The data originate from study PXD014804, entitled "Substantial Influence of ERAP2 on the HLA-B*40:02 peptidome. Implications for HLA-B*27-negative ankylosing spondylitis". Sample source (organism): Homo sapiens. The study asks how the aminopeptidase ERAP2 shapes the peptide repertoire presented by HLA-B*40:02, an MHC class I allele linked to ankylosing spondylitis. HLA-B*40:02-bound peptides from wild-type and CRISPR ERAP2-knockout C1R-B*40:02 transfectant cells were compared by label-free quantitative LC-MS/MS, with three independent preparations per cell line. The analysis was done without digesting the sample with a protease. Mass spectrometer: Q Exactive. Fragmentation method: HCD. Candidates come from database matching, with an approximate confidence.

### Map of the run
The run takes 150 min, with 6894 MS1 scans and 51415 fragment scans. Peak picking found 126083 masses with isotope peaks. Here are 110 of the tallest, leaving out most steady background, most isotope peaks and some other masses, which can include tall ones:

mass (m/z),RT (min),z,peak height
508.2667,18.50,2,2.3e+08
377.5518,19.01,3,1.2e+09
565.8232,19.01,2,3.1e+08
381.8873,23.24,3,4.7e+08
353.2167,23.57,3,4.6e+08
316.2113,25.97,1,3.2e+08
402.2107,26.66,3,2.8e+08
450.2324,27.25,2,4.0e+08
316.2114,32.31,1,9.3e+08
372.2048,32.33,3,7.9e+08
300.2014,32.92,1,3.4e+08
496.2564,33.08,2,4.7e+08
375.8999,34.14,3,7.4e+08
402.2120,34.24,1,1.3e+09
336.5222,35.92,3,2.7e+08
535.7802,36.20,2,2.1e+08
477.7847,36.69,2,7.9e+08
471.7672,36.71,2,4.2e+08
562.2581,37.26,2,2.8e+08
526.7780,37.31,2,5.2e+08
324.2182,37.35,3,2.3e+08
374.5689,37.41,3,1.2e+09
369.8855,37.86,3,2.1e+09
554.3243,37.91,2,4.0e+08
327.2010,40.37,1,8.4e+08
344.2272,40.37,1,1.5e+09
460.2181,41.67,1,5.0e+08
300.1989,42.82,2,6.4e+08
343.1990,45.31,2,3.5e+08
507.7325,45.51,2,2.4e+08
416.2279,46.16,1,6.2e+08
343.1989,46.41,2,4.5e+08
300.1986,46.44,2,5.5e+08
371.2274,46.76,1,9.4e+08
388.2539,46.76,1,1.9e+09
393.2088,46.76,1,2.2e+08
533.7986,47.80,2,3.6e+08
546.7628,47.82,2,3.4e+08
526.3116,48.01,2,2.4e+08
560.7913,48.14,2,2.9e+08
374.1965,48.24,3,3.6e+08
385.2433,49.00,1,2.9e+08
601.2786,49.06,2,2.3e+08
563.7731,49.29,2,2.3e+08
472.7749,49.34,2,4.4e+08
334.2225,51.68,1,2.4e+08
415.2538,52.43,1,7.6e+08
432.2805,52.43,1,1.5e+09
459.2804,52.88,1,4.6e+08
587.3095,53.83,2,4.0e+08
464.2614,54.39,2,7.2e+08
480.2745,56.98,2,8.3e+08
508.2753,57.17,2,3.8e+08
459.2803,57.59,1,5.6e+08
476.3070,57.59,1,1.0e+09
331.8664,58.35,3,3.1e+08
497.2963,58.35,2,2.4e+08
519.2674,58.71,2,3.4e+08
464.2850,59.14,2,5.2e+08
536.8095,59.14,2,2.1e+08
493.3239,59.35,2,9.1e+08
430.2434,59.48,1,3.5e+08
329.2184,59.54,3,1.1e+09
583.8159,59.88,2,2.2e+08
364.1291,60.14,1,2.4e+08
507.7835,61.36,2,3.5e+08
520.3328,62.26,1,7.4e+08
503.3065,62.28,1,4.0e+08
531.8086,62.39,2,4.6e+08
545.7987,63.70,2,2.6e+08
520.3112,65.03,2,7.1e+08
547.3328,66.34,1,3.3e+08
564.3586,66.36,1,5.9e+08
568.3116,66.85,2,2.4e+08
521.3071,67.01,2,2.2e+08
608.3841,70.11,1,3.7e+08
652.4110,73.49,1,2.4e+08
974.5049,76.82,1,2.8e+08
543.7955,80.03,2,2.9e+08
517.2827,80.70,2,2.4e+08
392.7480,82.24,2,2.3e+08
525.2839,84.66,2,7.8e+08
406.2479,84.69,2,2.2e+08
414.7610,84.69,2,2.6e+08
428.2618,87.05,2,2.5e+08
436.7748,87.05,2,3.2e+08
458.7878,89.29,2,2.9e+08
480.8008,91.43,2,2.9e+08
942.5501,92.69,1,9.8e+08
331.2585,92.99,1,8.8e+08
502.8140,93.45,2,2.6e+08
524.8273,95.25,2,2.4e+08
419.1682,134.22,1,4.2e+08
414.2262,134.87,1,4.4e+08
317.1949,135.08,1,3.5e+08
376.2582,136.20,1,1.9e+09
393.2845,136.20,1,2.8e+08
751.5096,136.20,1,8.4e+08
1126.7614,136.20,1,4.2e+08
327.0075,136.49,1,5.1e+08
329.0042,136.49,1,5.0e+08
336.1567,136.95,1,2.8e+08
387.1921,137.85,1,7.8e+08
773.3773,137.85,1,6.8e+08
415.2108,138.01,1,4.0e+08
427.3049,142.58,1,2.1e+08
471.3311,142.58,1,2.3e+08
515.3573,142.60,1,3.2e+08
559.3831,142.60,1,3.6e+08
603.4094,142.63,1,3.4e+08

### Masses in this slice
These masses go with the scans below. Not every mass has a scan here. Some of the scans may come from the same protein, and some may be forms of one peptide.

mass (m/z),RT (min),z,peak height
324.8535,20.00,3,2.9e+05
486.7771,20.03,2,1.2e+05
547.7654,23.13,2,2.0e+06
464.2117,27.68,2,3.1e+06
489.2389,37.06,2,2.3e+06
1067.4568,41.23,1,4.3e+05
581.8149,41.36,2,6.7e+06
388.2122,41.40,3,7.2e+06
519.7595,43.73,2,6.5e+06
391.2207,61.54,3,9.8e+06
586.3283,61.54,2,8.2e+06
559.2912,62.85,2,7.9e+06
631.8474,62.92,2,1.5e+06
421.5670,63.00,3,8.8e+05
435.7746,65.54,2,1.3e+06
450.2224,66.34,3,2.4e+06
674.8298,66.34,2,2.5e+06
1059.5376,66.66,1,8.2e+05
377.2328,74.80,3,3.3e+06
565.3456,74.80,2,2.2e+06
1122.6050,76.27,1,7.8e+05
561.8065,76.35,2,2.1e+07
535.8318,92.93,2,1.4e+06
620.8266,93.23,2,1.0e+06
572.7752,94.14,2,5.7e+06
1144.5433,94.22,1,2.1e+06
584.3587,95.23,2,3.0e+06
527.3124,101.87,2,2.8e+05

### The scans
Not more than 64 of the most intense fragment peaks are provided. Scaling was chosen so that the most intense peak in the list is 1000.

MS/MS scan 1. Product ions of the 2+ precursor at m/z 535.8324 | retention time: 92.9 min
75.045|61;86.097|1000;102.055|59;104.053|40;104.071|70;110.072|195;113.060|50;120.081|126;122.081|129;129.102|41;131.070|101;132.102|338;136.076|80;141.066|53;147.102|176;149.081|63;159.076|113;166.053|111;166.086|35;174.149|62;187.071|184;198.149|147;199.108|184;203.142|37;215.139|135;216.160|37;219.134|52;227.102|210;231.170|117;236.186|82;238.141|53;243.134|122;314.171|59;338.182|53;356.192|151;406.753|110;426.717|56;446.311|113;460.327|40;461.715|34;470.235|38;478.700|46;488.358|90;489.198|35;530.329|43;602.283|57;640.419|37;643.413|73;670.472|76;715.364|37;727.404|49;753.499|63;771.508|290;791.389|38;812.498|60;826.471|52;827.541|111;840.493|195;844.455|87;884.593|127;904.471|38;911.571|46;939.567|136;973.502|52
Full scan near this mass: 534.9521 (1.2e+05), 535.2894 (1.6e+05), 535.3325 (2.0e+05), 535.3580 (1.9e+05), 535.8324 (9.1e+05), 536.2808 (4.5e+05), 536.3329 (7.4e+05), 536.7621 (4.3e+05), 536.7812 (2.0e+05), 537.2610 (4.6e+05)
Proposed sequence: GEITLRGLVL [0.99]
Assignments: immonium L/I at 86.097, y1 at 132.102, y7 at 771.508, b8 at 840.493, b2 at 187.071, b9 at 939.567, y8 at 884.593, y2 at 231.170, a2 at 159.076, y7-H2O at 753.499, a8 at 812.498, immonium E at 102.055, b7 at 727.404, a9 at 911.571

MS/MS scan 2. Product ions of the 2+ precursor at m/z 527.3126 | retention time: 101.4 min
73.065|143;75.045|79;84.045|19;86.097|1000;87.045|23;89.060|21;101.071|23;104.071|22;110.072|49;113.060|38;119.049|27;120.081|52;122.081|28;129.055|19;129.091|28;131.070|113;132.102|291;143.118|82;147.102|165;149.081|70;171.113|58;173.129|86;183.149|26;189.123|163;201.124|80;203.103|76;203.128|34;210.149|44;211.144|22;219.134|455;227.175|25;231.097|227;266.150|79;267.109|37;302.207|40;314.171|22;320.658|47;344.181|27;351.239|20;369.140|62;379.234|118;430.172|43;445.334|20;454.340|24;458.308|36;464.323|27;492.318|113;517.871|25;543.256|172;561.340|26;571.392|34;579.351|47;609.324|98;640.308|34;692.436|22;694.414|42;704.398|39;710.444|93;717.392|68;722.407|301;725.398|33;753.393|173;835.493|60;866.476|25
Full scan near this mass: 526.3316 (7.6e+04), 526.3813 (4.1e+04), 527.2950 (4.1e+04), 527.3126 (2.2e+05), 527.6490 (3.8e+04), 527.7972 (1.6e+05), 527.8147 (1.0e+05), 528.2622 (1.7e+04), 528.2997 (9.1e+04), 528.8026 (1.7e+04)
Proposed sequence: TEIPPALISL [0.99]
Assignments: immonium L/I at 86.097, y2 at 219.134, b7 at 722.407, y1 at 132.102, b2 at 231.097, internal IPPA at 379.234, internal PPALI at 492.318, b6 at 609.324, y7 at 710.444, y2-H2O at 201.124, internal PPA at 266.150, a2 at 203.103, b8 at 835.493, internal PPALIS at 579.351, a7 at 694.414, b7-H2O at 704.398, b3 at 344.181, internal IP-CO at 183.149, internal LI at 227.175, internal IP at 211.144, y7-H2O at 692.436, immonium E-H2O at 84.045

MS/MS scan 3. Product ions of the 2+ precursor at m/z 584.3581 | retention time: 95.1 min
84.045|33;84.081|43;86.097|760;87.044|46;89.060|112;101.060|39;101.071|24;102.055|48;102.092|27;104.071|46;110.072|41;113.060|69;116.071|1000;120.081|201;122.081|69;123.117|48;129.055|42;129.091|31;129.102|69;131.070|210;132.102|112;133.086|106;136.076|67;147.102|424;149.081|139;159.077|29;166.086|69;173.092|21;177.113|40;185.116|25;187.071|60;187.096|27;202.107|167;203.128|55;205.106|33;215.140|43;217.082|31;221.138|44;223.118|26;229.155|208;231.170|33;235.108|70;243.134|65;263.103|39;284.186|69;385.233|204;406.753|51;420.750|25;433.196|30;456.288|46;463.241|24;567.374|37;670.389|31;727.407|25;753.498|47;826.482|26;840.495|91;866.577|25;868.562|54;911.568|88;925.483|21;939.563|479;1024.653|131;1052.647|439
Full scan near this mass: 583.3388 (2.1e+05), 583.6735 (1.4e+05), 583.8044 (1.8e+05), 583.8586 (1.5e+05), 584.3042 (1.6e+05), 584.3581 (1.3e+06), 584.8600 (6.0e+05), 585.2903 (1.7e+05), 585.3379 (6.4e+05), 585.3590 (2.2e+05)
Against scan 1, the neutral mass is about 97.05 Da heavier. The peaks in common include that scan's b2, b7, b8 and b9. Moved by the same mass: scan 1's y1 to 229.155 (y2 here), y7 to 868.562 (y8 here).
Proposed sequence: GEITLRGLVLP [0.98]
Assignments: y1 at 116.071, immonium L/I at 86.097, b9 at 939.563, b10 at 1052.647, y2 at 229.155, a10 at 1024.653, b8 at 840.495, a9 at 911.568, internal EI at 243.134, b2 at 187.071, y8 at 868.562, immonium E at 102.055, internal IT at 215.140, immonium E-H2O at 84.045, b6 at 670.389, a2 at 159.077, b7 at 727.407, b8^2+ at 420.750

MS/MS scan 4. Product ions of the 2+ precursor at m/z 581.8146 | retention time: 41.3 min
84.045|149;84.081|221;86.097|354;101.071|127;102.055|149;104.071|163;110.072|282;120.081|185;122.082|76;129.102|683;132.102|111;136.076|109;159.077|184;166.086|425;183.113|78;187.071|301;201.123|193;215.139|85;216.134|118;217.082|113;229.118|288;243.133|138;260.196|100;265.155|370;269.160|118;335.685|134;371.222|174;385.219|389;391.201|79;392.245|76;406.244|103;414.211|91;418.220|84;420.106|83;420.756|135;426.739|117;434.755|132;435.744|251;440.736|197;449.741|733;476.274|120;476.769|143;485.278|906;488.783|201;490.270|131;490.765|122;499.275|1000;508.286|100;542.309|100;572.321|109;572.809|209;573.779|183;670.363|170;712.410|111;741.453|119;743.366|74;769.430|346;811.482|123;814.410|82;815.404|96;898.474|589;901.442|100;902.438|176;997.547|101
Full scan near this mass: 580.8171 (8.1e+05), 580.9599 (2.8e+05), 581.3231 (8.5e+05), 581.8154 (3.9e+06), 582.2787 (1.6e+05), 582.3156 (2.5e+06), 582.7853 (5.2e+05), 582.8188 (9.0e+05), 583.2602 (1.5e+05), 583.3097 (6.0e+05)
Proposed sequence: GEARKQVEVF [0.99]
Assignments: b9^2+ at 499.275, b8^2+ at 449.741, b8 at 898.474, y1 at 166.086, b7^2+ at 385.219, y2 at 265.155, b7 at 769.430, b2 at 187.071, internal VE at 229.118, immonium K-NH3 at 84.081, parent-H2O^2+ at 572.809, y8^2+ at 488.783, b8-H2O^2+ at 440.736, internal VE-CO at 201.123, immonium F at 120.081, a2 at 159.077, b6 at 670.363, immonium E-H2O at 84.045, immonium E at 102.055, b6^2+ at 335.685, b9-H2O^2+ at 490.270, immonium Q at 101.071, b9-NH3^2+ at 490.765, b9 at 997.547, b5 at 542.309, b4 at 414.211

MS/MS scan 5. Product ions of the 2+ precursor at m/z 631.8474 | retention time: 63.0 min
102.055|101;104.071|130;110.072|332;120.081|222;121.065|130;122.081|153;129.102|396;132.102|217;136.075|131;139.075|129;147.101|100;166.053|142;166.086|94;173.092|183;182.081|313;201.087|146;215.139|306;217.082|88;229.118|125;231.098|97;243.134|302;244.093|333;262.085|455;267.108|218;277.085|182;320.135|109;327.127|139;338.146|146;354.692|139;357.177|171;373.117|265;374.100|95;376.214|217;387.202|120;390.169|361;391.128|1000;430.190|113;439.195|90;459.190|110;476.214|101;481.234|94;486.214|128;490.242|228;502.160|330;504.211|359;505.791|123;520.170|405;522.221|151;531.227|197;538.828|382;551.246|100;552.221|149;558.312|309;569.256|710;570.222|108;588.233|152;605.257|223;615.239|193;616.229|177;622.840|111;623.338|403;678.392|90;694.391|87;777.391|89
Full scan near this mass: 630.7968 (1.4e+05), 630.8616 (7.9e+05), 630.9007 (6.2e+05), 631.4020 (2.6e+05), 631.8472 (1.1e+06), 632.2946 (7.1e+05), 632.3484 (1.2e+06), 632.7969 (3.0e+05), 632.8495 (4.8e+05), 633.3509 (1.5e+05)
Proposed sequence: REAVEAVVRSF [0.50]; or another sequence or form [0.50]
Assignments: parent-NH3^2+ at 623.338, immonium F at 120.081, b9^2+ at 505.791, parent-H2O^2+ at 622.840, immonium E at 102.055, y1 at 166.086, y6 at 678.392

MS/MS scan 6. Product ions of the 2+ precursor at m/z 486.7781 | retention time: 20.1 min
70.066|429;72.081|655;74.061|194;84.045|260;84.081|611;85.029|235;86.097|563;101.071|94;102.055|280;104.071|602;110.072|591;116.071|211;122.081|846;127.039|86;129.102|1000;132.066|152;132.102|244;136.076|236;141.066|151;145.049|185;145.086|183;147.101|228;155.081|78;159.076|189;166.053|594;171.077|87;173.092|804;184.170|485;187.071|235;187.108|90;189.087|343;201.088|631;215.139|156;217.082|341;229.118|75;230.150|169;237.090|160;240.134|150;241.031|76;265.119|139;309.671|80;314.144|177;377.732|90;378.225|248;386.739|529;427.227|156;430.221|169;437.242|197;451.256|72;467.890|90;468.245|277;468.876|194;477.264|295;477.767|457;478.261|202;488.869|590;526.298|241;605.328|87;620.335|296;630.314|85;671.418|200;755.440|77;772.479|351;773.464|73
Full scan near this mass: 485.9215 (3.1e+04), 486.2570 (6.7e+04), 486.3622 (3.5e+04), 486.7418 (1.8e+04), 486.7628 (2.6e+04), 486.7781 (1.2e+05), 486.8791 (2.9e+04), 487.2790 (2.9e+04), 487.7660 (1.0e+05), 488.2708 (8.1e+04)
Proposed sequence: AETTKRPAV [0.90]
Assignments: a2 at 173.092, immonium V at 72.081, b2 at 201.088, immonium K-NH3 at 84.081, y7^2+ at 386.739, parent-H2O^2+ at 477.767, immonium P at 70.066, y7 at 772.479, immonium E at 102.055, immonium E-H2O at 84.045, y7-NH3^2+ at 378.225, parent-NH3^2+ at 478.261, y6 at 671.418, immonium T at 74.061, y7-H2O^2+ at 377.732, y7-NH3 at 755.440, y8^2+ at 451.256

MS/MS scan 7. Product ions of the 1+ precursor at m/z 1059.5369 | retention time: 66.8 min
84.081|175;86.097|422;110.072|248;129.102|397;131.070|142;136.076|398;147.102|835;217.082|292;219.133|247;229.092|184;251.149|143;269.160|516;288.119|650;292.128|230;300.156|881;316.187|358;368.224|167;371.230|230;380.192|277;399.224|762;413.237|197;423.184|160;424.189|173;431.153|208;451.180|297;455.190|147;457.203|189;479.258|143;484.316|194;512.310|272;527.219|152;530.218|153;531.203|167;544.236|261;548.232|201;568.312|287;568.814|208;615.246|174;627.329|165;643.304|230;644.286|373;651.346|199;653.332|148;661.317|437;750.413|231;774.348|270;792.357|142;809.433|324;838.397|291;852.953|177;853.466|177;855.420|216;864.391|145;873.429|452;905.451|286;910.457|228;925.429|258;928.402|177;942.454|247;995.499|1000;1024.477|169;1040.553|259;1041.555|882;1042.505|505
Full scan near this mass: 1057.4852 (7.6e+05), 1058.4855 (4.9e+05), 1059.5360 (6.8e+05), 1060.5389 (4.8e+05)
Proposed sequence: GELVLDNNSV [0.99]
Assignments: b3 at 300.156, b4 at 399.224, parent-NH3 at 1042.505, y6 at 661.317, immonium L/I at 86.097, y6-NH3 at 644.286, b8-NH3 at 838.397, b5 at 512.310, b9-NH3 at 925.429, b9 at 942.454, a4 at 371.230, y6-H2O at 643.304, b8 at 855.420, internal DNNS at 431.153, y5 at 548.232, a5 at 484.316, internal LDNN at 457.203, y5-NH3 at 531.203, b6 at 627.329, y5-H2O at 530.218

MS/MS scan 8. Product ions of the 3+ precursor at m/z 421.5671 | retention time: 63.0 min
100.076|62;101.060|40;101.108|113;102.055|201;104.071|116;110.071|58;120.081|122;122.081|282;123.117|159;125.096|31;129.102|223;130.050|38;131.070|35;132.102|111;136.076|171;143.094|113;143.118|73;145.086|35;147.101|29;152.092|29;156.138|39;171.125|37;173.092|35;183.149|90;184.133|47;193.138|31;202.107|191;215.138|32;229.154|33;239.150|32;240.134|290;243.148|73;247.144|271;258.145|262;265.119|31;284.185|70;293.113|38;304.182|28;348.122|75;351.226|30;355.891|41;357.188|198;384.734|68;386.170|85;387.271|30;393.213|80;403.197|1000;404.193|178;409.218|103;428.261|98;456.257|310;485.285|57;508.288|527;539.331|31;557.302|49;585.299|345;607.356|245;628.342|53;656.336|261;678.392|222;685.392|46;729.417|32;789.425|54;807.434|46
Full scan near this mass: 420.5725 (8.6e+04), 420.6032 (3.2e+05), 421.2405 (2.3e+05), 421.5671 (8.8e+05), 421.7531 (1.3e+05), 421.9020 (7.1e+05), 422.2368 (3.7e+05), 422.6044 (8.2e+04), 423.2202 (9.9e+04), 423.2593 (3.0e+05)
Proposed sequence: REAVEAVVRSF [0.99]
Assignments: y4 at 508.288, b5 at 585.299, b4 at 456.257, b6 at 656.336, y5 at 607.356, y6 at 678.392, immonium E at 102.055, b3 at 357.188, immonium F at 120.081, y3 at 409.218, a4 at 428.261, y7-H2O at 789.425, a6 at 628.342, a5 at 557.302, y7 at 807.434, y5^2+ at 304.182

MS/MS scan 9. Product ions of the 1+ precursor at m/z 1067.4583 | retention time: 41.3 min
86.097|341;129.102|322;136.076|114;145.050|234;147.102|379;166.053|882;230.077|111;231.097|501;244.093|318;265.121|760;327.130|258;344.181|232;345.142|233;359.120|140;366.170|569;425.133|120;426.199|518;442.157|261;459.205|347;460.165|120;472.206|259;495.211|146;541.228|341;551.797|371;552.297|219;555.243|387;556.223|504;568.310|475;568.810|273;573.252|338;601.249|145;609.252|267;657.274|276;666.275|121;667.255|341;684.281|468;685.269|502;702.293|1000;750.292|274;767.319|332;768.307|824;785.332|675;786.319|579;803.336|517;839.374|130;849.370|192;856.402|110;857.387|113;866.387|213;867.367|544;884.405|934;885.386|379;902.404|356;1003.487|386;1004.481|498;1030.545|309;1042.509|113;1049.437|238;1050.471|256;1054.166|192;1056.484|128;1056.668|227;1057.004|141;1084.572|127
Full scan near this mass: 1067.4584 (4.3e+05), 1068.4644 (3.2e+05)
Proposed sequence: TELDNETVM(ox) [0.99]
Assignments: b6 at 702.293, b8-H2O at 884.405, y1 at 166.053, y2 at 265.121, b7-H2O at 785.332, b7-NH3 at 786.319, y3 at 366.170, b7 at 803.336, b5-NH3 at 556.223, b6-NH3 at 685.269, b2 at 231.097, b6-H2O at 684.281, b5-H2O at 555.243, b8-NH3 at 885.386, b8 at 902.404, b4 at 459.205, immonium L/I at 86.097, b5 at 573.252, internal NE at 244.093, y5 at 609.252, internal ELDN at 472.206, internal NET-H2O at 327.130, parent-H2O at 1049.437, internal NET at 345.142, b3 at 344.181, y4 at 495.211, internal DNE at 359.120, internal DNET at 460.165, internal DN at 230.077

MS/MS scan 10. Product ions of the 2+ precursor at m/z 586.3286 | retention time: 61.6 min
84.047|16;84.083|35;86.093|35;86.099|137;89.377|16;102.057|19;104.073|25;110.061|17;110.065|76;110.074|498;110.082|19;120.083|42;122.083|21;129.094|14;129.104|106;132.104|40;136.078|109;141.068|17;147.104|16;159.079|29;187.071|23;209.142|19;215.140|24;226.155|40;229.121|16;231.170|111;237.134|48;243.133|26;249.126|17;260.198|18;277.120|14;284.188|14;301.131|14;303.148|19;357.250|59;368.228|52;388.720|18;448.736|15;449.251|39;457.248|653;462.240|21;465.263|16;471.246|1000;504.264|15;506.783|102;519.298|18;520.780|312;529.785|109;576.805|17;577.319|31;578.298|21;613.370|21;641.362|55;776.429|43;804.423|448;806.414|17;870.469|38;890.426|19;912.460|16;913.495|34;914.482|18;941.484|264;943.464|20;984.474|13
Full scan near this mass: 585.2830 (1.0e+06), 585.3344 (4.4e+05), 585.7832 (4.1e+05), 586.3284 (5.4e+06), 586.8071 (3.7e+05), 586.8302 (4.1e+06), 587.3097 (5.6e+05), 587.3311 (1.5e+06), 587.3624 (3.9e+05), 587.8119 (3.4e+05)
Proposed sequence: LERELYHVI [0.99]
Assignments: b7^2+ at 471.246, immonium H at 110.074, b6 at 804.423, b8^2+ at 520.780, b7 at 941.484, y2 at 231.170, y8^2+ at 529.785, immonium Y at 136.078, b5 at 641.362, y3 at 368.228, internal HV at 237.134, a6 at 776.429, y1 at 132.104, a7 at 913.495, parent-H2O^2+ at 577.319, b2 at 243.133, a2 at 215.140, a5 at 613.370, b7-H2O^2+ at 462.240, y7^2+ at 465.263, internal YH at 301.131

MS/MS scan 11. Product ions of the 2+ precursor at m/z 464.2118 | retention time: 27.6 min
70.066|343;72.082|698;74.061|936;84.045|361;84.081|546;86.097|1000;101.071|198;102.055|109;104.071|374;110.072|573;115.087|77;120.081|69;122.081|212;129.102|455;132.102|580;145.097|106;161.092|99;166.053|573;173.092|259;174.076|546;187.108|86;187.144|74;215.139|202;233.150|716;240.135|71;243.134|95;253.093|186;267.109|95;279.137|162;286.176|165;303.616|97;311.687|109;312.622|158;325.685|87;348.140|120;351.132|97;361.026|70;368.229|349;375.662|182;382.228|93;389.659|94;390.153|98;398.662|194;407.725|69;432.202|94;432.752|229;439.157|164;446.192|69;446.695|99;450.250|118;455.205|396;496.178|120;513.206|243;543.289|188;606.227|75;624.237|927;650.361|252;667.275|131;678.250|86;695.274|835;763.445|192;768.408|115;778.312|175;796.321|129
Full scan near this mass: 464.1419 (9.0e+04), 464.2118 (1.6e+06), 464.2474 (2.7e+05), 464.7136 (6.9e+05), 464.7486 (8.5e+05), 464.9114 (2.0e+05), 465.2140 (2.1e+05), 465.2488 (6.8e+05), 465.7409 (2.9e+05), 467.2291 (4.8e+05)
Proposed sequence: HDADGQATL [0.99]
Assignments: immonium L/I at 86.097, immonium T at 74.061, b6 at 624.237, b7 at 695.274, y2 at 233.150, y1 at 132.102, immonium H at 110.072, parent-H2O^2+ at 455.205, immonium Q-NH3 at 84.045, internal AT at 173.092, y2-H2O at 215.139, immonium Q at 101.071, b8^2+ at 398.662, b2 at 253.093, b8-H2O at 778.312, y3-H2O at 286.176, b4 at 439.157, b6^2+ at 312.622, a7 at 667.275, b8 at 796.321, b7^2+ at 348.140, b5 at 496.178, internal AT-CO at 145.097, b8-NH3^2+ at 390.153, b6-H2O^2+ at 303.616, b8-H2O^2+ at 389.659, b7-NH3 at 678.250, b6-H2O at 606.227

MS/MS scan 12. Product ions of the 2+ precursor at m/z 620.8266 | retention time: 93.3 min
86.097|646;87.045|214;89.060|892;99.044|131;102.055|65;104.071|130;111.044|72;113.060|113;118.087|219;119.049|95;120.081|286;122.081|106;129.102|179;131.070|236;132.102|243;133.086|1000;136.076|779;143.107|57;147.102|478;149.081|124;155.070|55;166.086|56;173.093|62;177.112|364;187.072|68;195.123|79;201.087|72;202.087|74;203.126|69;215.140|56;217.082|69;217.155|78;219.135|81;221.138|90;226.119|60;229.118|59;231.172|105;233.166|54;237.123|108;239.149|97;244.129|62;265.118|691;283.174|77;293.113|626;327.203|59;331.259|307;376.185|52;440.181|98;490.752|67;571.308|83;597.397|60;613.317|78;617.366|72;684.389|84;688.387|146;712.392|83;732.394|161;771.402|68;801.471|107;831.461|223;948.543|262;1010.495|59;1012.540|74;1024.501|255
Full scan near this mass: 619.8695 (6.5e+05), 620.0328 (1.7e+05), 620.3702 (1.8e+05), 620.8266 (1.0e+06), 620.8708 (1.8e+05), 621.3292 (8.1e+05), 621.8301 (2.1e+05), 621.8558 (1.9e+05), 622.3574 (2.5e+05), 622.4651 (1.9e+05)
Proposed sequence: YEFLDKLDVV [0.99]
Assignments: immonium Y at 136.076, a2 at 265.118, immonium L/I at 86.097, b2 at 293.113, immonium F at 120.081, y8 at 948.543, b8 at 1024.501, y1 at 118.087, y6 at 688.387, y7 at 801.471, b3 at 440.181, y2 at 217.155, immonium E at 102.055, internal FLD at 376.185

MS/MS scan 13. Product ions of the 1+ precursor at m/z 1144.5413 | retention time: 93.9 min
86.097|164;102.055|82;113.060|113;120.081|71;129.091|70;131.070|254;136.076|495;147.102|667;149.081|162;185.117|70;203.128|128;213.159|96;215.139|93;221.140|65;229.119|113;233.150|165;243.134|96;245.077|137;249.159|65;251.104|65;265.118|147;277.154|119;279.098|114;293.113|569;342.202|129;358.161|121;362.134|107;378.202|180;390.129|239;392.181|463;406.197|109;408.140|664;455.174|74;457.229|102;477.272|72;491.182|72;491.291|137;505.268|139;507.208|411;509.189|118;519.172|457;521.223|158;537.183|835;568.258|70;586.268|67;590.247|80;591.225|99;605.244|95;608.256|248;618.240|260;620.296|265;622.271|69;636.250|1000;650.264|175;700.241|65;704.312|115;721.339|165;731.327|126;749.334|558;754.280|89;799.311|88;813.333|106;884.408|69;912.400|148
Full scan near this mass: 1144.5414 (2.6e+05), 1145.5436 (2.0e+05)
Proposed sequence: EDYEVLYTI [0.99]
Assignments: b5 at 636.250, b4 at 537.183, b3 at 408.140, internal YE at 293.113, b6 at 749.334, immonium Y at 136.076, internal YEV at 392.181, b4-H2O at 519.172, internal DYEV at 507.208, b5-H2O at 618.240, a5 at 608.256, y3-H2O at 378.202, a6 at 721.339, y2 at 233.150, immonium L/I at 86.097, b7 at 912.400, internal YT at 265.118, internal YEVL at 505.268, b2 at 245.077, y4-H2O at 491.291, internal EVL at 342.202, b6-H2O at 731.327, internal LY at 277.154, a4 at 509.189, internal DY at 279.098, internal EV at 229.119, internal VL at 213.159, y2-H2O at 215.139, a1 at 102.055, internal VLYT at 477.272, a7 at 884.408, internal LY-CO at 249.159, internal DY-CO at 251.104

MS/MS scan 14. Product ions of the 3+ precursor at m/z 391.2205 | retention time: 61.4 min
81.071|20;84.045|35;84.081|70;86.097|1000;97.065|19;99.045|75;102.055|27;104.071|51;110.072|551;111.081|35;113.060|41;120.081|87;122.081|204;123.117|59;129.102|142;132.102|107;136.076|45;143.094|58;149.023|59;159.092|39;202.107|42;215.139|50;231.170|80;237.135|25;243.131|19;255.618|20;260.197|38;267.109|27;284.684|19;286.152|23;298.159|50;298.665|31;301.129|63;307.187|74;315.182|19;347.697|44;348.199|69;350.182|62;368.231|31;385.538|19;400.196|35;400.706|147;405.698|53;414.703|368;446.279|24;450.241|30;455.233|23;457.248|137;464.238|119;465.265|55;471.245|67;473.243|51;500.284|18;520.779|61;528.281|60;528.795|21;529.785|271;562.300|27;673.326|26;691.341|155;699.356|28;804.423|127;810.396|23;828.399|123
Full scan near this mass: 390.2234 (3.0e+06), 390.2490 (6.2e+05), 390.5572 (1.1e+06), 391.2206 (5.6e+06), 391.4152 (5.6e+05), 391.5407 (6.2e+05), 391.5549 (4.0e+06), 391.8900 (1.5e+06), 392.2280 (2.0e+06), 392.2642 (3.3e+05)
The same neutral mass as scan 10, at another charge and at about the same time. Recurring here: scan 10's b6, b7^2+, b8^2+, y1, y2, y3, y7^2+ and y8^2+.
Proposed sequence: LERELYHVI [0.98]
Assignments: immonium L/I at 86.097, immonium H at 110.072, y8^2+ at 529.785, b6 at 804.423, y1 at 132.102, y2 at 231.170, b7^2+ at 471.245, internal YH at 301.129, b8^2+ at 520.779, b4 at 528.281, y7^2+ at 465.265, a2 at 215.139, immonium Y at 136.076, internal YHV at 400.196, immonium E-H2O at 84.045, y3 at 368.231, internal RELY at 562.300, immonium E at 102.055, internal HV at 237.135, internal ER at 286.152, b2 at 243.131, a4 at 500.284

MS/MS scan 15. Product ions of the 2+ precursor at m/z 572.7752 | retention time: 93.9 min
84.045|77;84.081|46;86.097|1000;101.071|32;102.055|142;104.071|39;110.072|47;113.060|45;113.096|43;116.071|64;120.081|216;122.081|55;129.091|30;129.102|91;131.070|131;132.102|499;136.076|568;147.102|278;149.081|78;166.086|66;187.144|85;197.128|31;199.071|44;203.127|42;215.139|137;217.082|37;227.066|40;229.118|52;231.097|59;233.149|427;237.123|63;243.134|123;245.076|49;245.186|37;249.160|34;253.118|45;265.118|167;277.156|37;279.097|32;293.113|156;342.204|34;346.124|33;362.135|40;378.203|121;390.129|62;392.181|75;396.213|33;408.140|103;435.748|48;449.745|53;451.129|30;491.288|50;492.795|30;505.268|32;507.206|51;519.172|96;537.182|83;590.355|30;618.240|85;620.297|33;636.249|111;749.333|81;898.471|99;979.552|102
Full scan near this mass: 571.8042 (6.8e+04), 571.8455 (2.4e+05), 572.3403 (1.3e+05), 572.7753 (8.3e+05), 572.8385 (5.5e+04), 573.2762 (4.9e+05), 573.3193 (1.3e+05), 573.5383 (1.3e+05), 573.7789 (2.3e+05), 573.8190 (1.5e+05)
Same neutral mass as scan 13, at another charge and at about the same time. Shared peaks include scan 13's b2, b3, b4, b5, b6 and y2.
Proposed sequence: EDYEVLYTI [0.99]
Assignments: immonium L/I at 86.097, immonium Y at 136.076, y1 at 132.102, y2 at 233.149, internal YT at 265.118, internal YE at 293.113, a1 at 102.055, y2-H2O at 215.139, y3-H2O at 378.203, b5 at 636.249, b3 at 408.140, b4-H2O at 519.172, b5-H2O at 618.240, b4 at 537.182, b6 at 749.333, immonium E-H2O at 84.045, internal YEV at 392.181, internal YT-CO at 237.123, b3-H2O at 390.129, internal EV at 229.118, internal DYEV at 507.206, y4-H2O at 491.288, b2 at 245.076, b2-H2O at 227.066, a2 at 217.082, internal LY at 277.156, internal EVL at 342.204, internal LY-CO at 249.160, y3 at 396.213, internal DY at 279.097, internal YEVL at 505.268, y5-H2O at 590.355

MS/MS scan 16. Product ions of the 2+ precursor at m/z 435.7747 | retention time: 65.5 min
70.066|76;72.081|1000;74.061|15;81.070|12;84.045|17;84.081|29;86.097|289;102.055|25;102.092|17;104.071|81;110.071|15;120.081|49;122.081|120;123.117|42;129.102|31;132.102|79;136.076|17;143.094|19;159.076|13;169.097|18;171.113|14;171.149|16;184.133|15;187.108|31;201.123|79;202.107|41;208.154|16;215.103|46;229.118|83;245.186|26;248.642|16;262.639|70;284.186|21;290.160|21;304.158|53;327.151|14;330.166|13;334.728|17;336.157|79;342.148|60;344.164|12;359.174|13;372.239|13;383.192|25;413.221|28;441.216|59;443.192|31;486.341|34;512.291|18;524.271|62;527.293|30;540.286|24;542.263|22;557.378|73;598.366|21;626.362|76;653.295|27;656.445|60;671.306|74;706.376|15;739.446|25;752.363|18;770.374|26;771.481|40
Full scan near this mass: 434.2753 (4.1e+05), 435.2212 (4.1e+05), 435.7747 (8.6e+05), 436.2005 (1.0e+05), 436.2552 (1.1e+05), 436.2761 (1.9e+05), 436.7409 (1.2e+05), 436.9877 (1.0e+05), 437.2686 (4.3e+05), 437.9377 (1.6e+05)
Proposed sequence: VDVAVRVL [0.98]
Assignments: immonium V at 72.081, immonium L/I at 86.097, y1 at 132.102, y5 at 557.378, y6 at 656.445, b2 at 215.103, y4 at 486.341, a2 at 187.108, b7 at 739.446, internal VA at 171.113

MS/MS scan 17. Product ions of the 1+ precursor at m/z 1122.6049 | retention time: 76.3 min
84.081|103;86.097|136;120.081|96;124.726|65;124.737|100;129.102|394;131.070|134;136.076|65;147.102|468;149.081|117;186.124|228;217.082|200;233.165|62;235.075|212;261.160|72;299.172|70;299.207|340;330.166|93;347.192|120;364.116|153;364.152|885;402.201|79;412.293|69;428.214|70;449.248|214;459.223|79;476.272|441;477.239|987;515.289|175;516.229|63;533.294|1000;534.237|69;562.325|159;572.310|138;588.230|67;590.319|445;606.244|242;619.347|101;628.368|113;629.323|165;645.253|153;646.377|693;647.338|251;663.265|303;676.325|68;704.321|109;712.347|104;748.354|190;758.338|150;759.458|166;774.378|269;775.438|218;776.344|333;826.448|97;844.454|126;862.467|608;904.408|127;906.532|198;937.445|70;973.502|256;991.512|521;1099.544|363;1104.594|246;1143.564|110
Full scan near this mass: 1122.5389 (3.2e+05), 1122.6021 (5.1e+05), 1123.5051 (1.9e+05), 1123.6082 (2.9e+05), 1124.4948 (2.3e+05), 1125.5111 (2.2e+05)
Proposed sequence: SEFILGKSEL [0.99]
Assignments: y5 at 533.294, b4 at 477.239, b3 at 364.152, y6 at 646.377, b8 at 862.467, b9 at 991.512, b5 at 590.319, y4 at 476.272, internal LGK at 299.207, b9-H2O at 973.502, b6 at 647.338, parent-H2O at 1104.594, internal GK at 186.124, b7 at 775.438, b2 at 217.082, y8 at 906.532, y7 at 759.458, a5 at 562.325, b5-H2O at 572.310, immonium L/I at 86.097, b8-H2O at 844.454, y6-H2O at 628.368, immonium K-NH3 at 84.081, a6 at 619.347, immonium F at 120.081, y3-H2O at 330.166, internal GKSE at 402.201, internal FI at 261.160, internal ILGK at 412.293, internal FI-CO at 233.165

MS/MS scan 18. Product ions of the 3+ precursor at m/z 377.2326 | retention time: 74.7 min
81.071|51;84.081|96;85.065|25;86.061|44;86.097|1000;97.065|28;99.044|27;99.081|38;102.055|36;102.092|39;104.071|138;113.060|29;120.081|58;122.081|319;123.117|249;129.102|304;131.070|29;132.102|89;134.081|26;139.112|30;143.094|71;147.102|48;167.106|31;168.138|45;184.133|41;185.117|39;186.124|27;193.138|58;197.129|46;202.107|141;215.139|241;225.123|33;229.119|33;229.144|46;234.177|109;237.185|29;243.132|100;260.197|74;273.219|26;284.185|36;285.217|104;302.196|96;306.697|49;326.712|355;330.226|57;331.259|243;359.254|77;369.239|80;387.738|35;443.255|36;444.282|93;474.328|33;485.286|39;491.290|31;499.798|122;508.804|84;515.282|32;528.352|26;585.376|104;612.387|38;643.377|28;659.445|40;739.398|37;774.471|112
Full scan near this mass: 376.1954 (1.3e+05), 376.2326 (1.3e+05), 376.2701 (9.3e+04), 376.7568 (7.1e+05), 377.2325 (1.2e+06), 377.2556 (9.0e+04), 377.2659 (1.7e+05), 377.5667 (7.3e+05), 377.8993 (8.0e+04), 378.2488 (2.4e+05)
Proposed sequence: IELDGKTIKL [0.99]
Assignments: immonium L/I at 86.097, a2 at 215.139, b9^2+ at 499.798, y7 at 774.471, b2 at 243.132, immonium K-NH3 at 84.081, y8^2+ at 444.282, y1 at 132.102, y9^2+ at 508.804, y2 at 260.197, y6^2+ at 330.226, y6 at 659.445, b7-H2O at 739.398, immonium E at 102.055, y7^2+ at 387.738, b2-H2O at 225.123, y4 at 474.328, b9-NH3^2+ at 491.290

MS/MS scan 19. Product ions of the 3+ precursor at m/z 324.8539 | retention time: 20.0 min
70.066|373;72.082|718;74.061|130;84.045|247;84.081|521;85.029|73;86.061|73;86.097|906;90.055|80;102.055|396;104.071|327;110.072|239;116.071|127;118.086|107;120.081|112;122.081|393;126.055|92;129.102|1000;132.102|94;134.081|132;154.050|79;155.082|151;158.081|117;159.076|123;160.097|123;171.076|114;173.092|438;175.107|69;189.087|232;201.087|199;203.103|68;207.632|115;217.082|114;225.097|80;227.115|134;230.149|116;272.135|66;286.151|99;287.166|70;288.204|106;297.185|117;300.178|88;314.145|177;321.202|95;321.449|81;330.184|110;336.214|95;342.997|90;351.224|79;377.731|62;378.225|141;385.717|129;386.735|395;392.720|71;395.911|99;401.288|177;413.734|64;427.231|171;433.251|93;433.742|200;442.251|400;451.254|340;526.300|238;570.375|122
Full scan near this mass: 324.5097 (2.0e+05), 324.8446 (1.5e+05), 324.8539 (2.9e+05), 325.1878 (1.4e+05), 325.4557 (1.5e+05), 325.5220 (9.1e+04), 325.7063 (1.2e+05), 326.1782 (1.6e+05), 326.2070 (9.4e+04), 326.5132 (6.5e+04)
The same neutral mass as scan 6, in a different charge state and at about the same time. The peaks in common include scan 6's b2, y7^2+ and y8^2+.
Proposed sequence: AETTKRPAV [0.99]
Assignments: immonium V at 72.082, immonium K-NH3 at 84.081, a2 at 173.092, y8-H2O^2+ at 442.251, immonium E at 102.055, y7^2+ at 386.735, immonium P at 70.066, y8^2+ at 451.254, immonium E-H2O at 84.045, b2 at 201.087, y7-NH3^2+ at 378.225, immonium T at 74.061, y5 at 570.375, y1 at 118.086, y6^2+ at 336.214, b7^2+ at 392.720, y7-H2O^2+ at 377.731

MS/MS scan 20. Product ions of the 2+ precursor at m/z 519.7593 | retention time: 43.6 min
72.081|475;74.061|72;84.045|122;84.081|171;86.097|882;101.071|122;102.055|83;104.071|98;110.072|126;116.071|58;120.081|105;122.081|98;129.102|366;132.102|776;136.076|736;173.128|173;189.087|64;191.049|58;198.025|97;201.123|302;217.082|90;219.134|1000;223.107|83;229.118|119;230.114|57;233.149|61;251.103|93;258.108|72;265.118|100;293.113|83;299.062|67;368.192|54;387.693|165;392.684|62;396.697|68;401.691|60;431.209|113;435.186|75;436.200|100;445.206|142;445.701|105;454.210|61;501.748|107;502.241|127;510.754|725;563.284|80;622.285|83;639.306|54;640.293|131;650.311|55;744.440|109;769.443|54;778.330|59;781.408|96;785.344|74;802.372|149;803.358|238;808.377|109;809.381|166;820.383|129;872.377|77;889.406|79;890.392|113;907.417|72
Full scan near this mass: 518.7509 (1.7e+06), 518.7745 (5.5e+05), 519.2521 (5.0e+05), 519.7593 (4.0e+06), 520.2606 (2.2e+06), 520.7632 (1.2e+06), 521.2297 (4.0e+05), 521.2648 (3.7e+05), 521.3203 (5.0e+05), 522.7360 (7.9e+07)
Proposed sequence: QEKPSSYSL [0.90]
Assignments: y2 at 219.134, immonium L/I at 86.097, y1 at 132.102, immonium Y at 136.076, parent-H2O^2+ at 510.754, y2-H2O at 201.123, b7-NH3 at 803.358, immonium K-NH3 at 84.081, b7-H2O at 802.372, b8-H2O^2+ at 445.206, b6-NH3 at 640.293, b7 at 820.383, a1 at 101.071, immonium E-H2O at 84.045, b8-NH3 at 890.392, b8-NH3^2+ at 445.701, y7 at 781.408, internal SY at 251.103, immonium E at 102.055, internal SY-CO at 223.107, b8-H2O at 889.406, internal PSSY at 435.186, b2 at 258.108, b8 at 907.417, b8^2+ at 454.210, b7-H2O^2+ at 401.691, a2 at 230.114, b6-H2O at 639.306, b3-H2O at 368.192

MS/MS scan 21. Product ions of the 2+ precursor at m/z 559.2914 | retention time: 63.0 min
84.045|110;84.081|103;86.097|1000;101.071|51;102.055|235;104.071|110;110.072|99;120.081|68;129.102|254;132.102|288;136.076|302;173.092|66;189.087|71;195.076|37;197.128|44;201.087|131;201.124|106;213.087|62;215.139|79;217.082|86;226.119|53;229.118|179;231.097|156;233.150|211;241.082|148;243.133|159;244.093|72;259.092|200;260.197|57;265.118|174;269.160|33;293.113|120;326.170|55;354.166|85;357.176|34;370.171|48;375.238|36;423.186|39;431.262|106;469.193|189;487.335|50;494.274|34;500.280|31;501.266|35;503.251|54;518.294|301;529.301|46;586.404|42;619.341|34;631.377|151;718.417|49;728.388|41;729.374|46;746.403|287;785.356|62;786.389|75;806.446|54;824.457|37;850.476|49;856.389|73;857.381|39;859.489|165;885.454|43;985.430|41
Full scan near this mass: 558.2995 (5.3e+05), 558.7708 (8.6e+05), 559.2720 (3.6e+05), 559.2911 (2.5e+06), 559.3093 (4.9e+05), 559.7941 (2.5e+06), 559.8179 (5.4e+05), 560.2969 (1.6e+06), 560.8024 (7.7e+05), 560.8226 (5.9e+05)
Proposed sequence: EEIDLSGNKL [0.99]
Assignments: immonium L/I at 86.097, y5 at 518.294, y1 at 132.102, y7 at 746.403, a1 at 102.055, b2 at 259.092, b4-H2O at 469.193, internal ID at 229.118, y8 at 859.489, internal EI at 243.133, a2 at 231.097, y6 at 631.377, b2-H2O at 241.082, immonium E-H2O at 84.045, internal LS at 201.124, y4 at 431.262, immonium K-NH3 at 84.081, b3-H2O at 354.166, internal EI-CO at 215.139, y2 at 260.197, y7-NH3 at 729.374, y7-H2O at 728.388, y5-NH3 at 501.266, y5-H2O at 500.280

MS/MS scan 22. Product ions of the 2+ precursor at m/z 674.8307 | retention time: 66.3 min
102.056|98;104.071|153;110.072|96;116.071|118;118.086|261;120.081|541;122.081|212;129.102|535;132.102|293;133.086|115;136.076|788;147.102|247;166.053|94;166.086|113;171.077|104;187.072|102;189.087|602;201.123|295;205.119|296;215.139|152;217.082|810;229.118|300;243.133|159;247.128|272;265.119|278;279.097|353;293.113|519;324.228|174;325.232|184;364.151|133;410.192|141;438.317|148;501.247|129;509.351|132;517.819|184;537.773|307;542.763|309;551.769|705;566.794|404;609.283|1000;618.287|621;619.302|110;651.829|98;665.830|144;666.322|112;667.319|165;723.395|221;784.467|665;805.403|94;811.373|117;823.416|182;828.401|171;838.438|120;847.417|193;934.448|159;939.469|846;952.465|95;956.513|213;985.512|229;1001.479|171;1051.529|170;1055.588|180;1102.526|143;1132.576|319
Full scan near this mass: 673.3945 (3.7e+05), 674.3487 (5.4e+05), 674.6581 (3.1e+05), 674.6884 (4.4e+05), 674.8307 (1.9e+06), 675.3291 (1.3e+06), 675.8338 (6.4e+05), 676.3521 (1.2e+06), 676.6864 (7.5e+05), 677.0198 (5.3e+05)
Proposed sequence: SEFFRSGKYDL [0.99]
Assignments: b10^2+ at 609.283, b8 at 939.469, b2 at 217.082, immonium Y at 136.076, b9^2+ at 551.769, a2 at 189.087, immonium F at 120.081, y9^2+ at 566.794, internal YD at 279.097, y9 at 1132.576, b9-H2O^2+ at 542.763, y2-H2O at 229.118, y1 at 132.102, y2 at 247.128, y8 at 985.512, b5 at 667.319, parent-H2O^2+ at 665.830, b9 at 1102.526, y3 at 410.192, b3 at 364.151, y7 at 838.438, b7 at 811.373, parent-NH3^2+ at 666.322, immonium E at 102.056

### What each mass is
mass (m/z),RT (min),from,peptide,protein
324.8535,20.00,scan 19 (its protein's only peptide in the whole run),AETTKRPAV,CHEK2 (rests on one peptide)
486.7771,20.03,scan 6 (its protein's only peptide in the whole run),AETTKRPAV,CHEK2 (rests on one peptide)
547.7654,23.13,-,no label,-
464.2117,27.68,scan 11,HDADGQATL,PSMD3
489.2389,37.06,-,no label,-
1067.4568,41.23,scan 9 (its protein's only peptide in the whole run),TELDNETVM(ox),FBXL17 (rests on one peptide)
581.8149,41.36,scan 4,GEARKQVEVF,PSME2
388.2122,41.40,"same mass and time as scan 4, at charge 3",GEARKQVEVF,PSME2
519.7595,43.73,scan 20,QEKPSSYSL,CEP104
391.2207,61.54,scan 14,LERELYHVI,POLR2A
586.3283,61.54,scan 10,LERELYHVI,POLR2A
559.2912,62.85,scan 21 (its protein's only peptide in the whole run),EEIDLSGNKL,PHLPP1 (rests on one peptide)
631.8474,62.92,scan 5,REAVEAVVRSF (uncertain),"LIX1L, if the peptide is right"
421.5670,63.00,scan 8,REAVEAVVRSF,LIX1L
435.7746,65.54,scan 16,VDVAVRVL,MUL1
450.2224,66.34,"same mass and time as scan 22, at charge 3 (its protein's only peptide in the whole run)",SEFFRSGKYDL,ENO1 (rests on one peptide)
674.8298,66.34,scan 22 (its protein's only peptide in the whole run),SEFFRSGKYDL,ENO1 (rests on one peptide)
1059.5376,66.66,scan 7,GELVLDNNSV,MUL1
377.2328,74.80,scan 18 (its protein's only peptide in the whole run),IELDGKTIKL,RAB1A (or a close relative) (rests on one peptide)
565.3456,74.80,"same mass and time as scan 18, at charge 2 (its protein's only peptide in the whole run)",IELDGKTIKL,RAB1A (or a close relative) (rests on one peptide)
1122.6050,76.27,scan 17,SEFILGKSEL,PARP9
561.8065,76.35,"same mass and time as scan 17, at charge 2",SEFILGKSEL,PARP9
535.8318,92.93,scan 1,GEITLRGLVL,LONP2
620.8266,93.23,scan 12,YEFLDKLDVV,PSMD3
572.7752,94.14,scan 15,EDYEVLYTI,NEK2
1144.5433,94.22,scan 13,EDYEVLYTI,NEK2
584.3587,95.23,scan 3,GEITLRGLVLP,LONP2
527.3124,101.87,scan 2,TEIPPALISL,RANGAP1

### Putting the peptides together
- Scans 1 and 3: 2 peptides of Lon protease homolog 2, peroxisomal (LONP2, Q86WA8). These scans cover residues 769-779 of its 852 residues.
- Scans 7 and 16: 2 peptides of Mitochondrial ubiquitin ligase activator of NFKB 1 (MUL1, Q969V5). These scans cover residues 135-142 and 199-208 of its 352 residues.
- Scans 11 and 12: 2 peptides of 26S proteasome non-ATPase regulatory subunit 3 (PSMD3, O43242). These scans cover residues 218-227 and 242-250 of its 534 residues.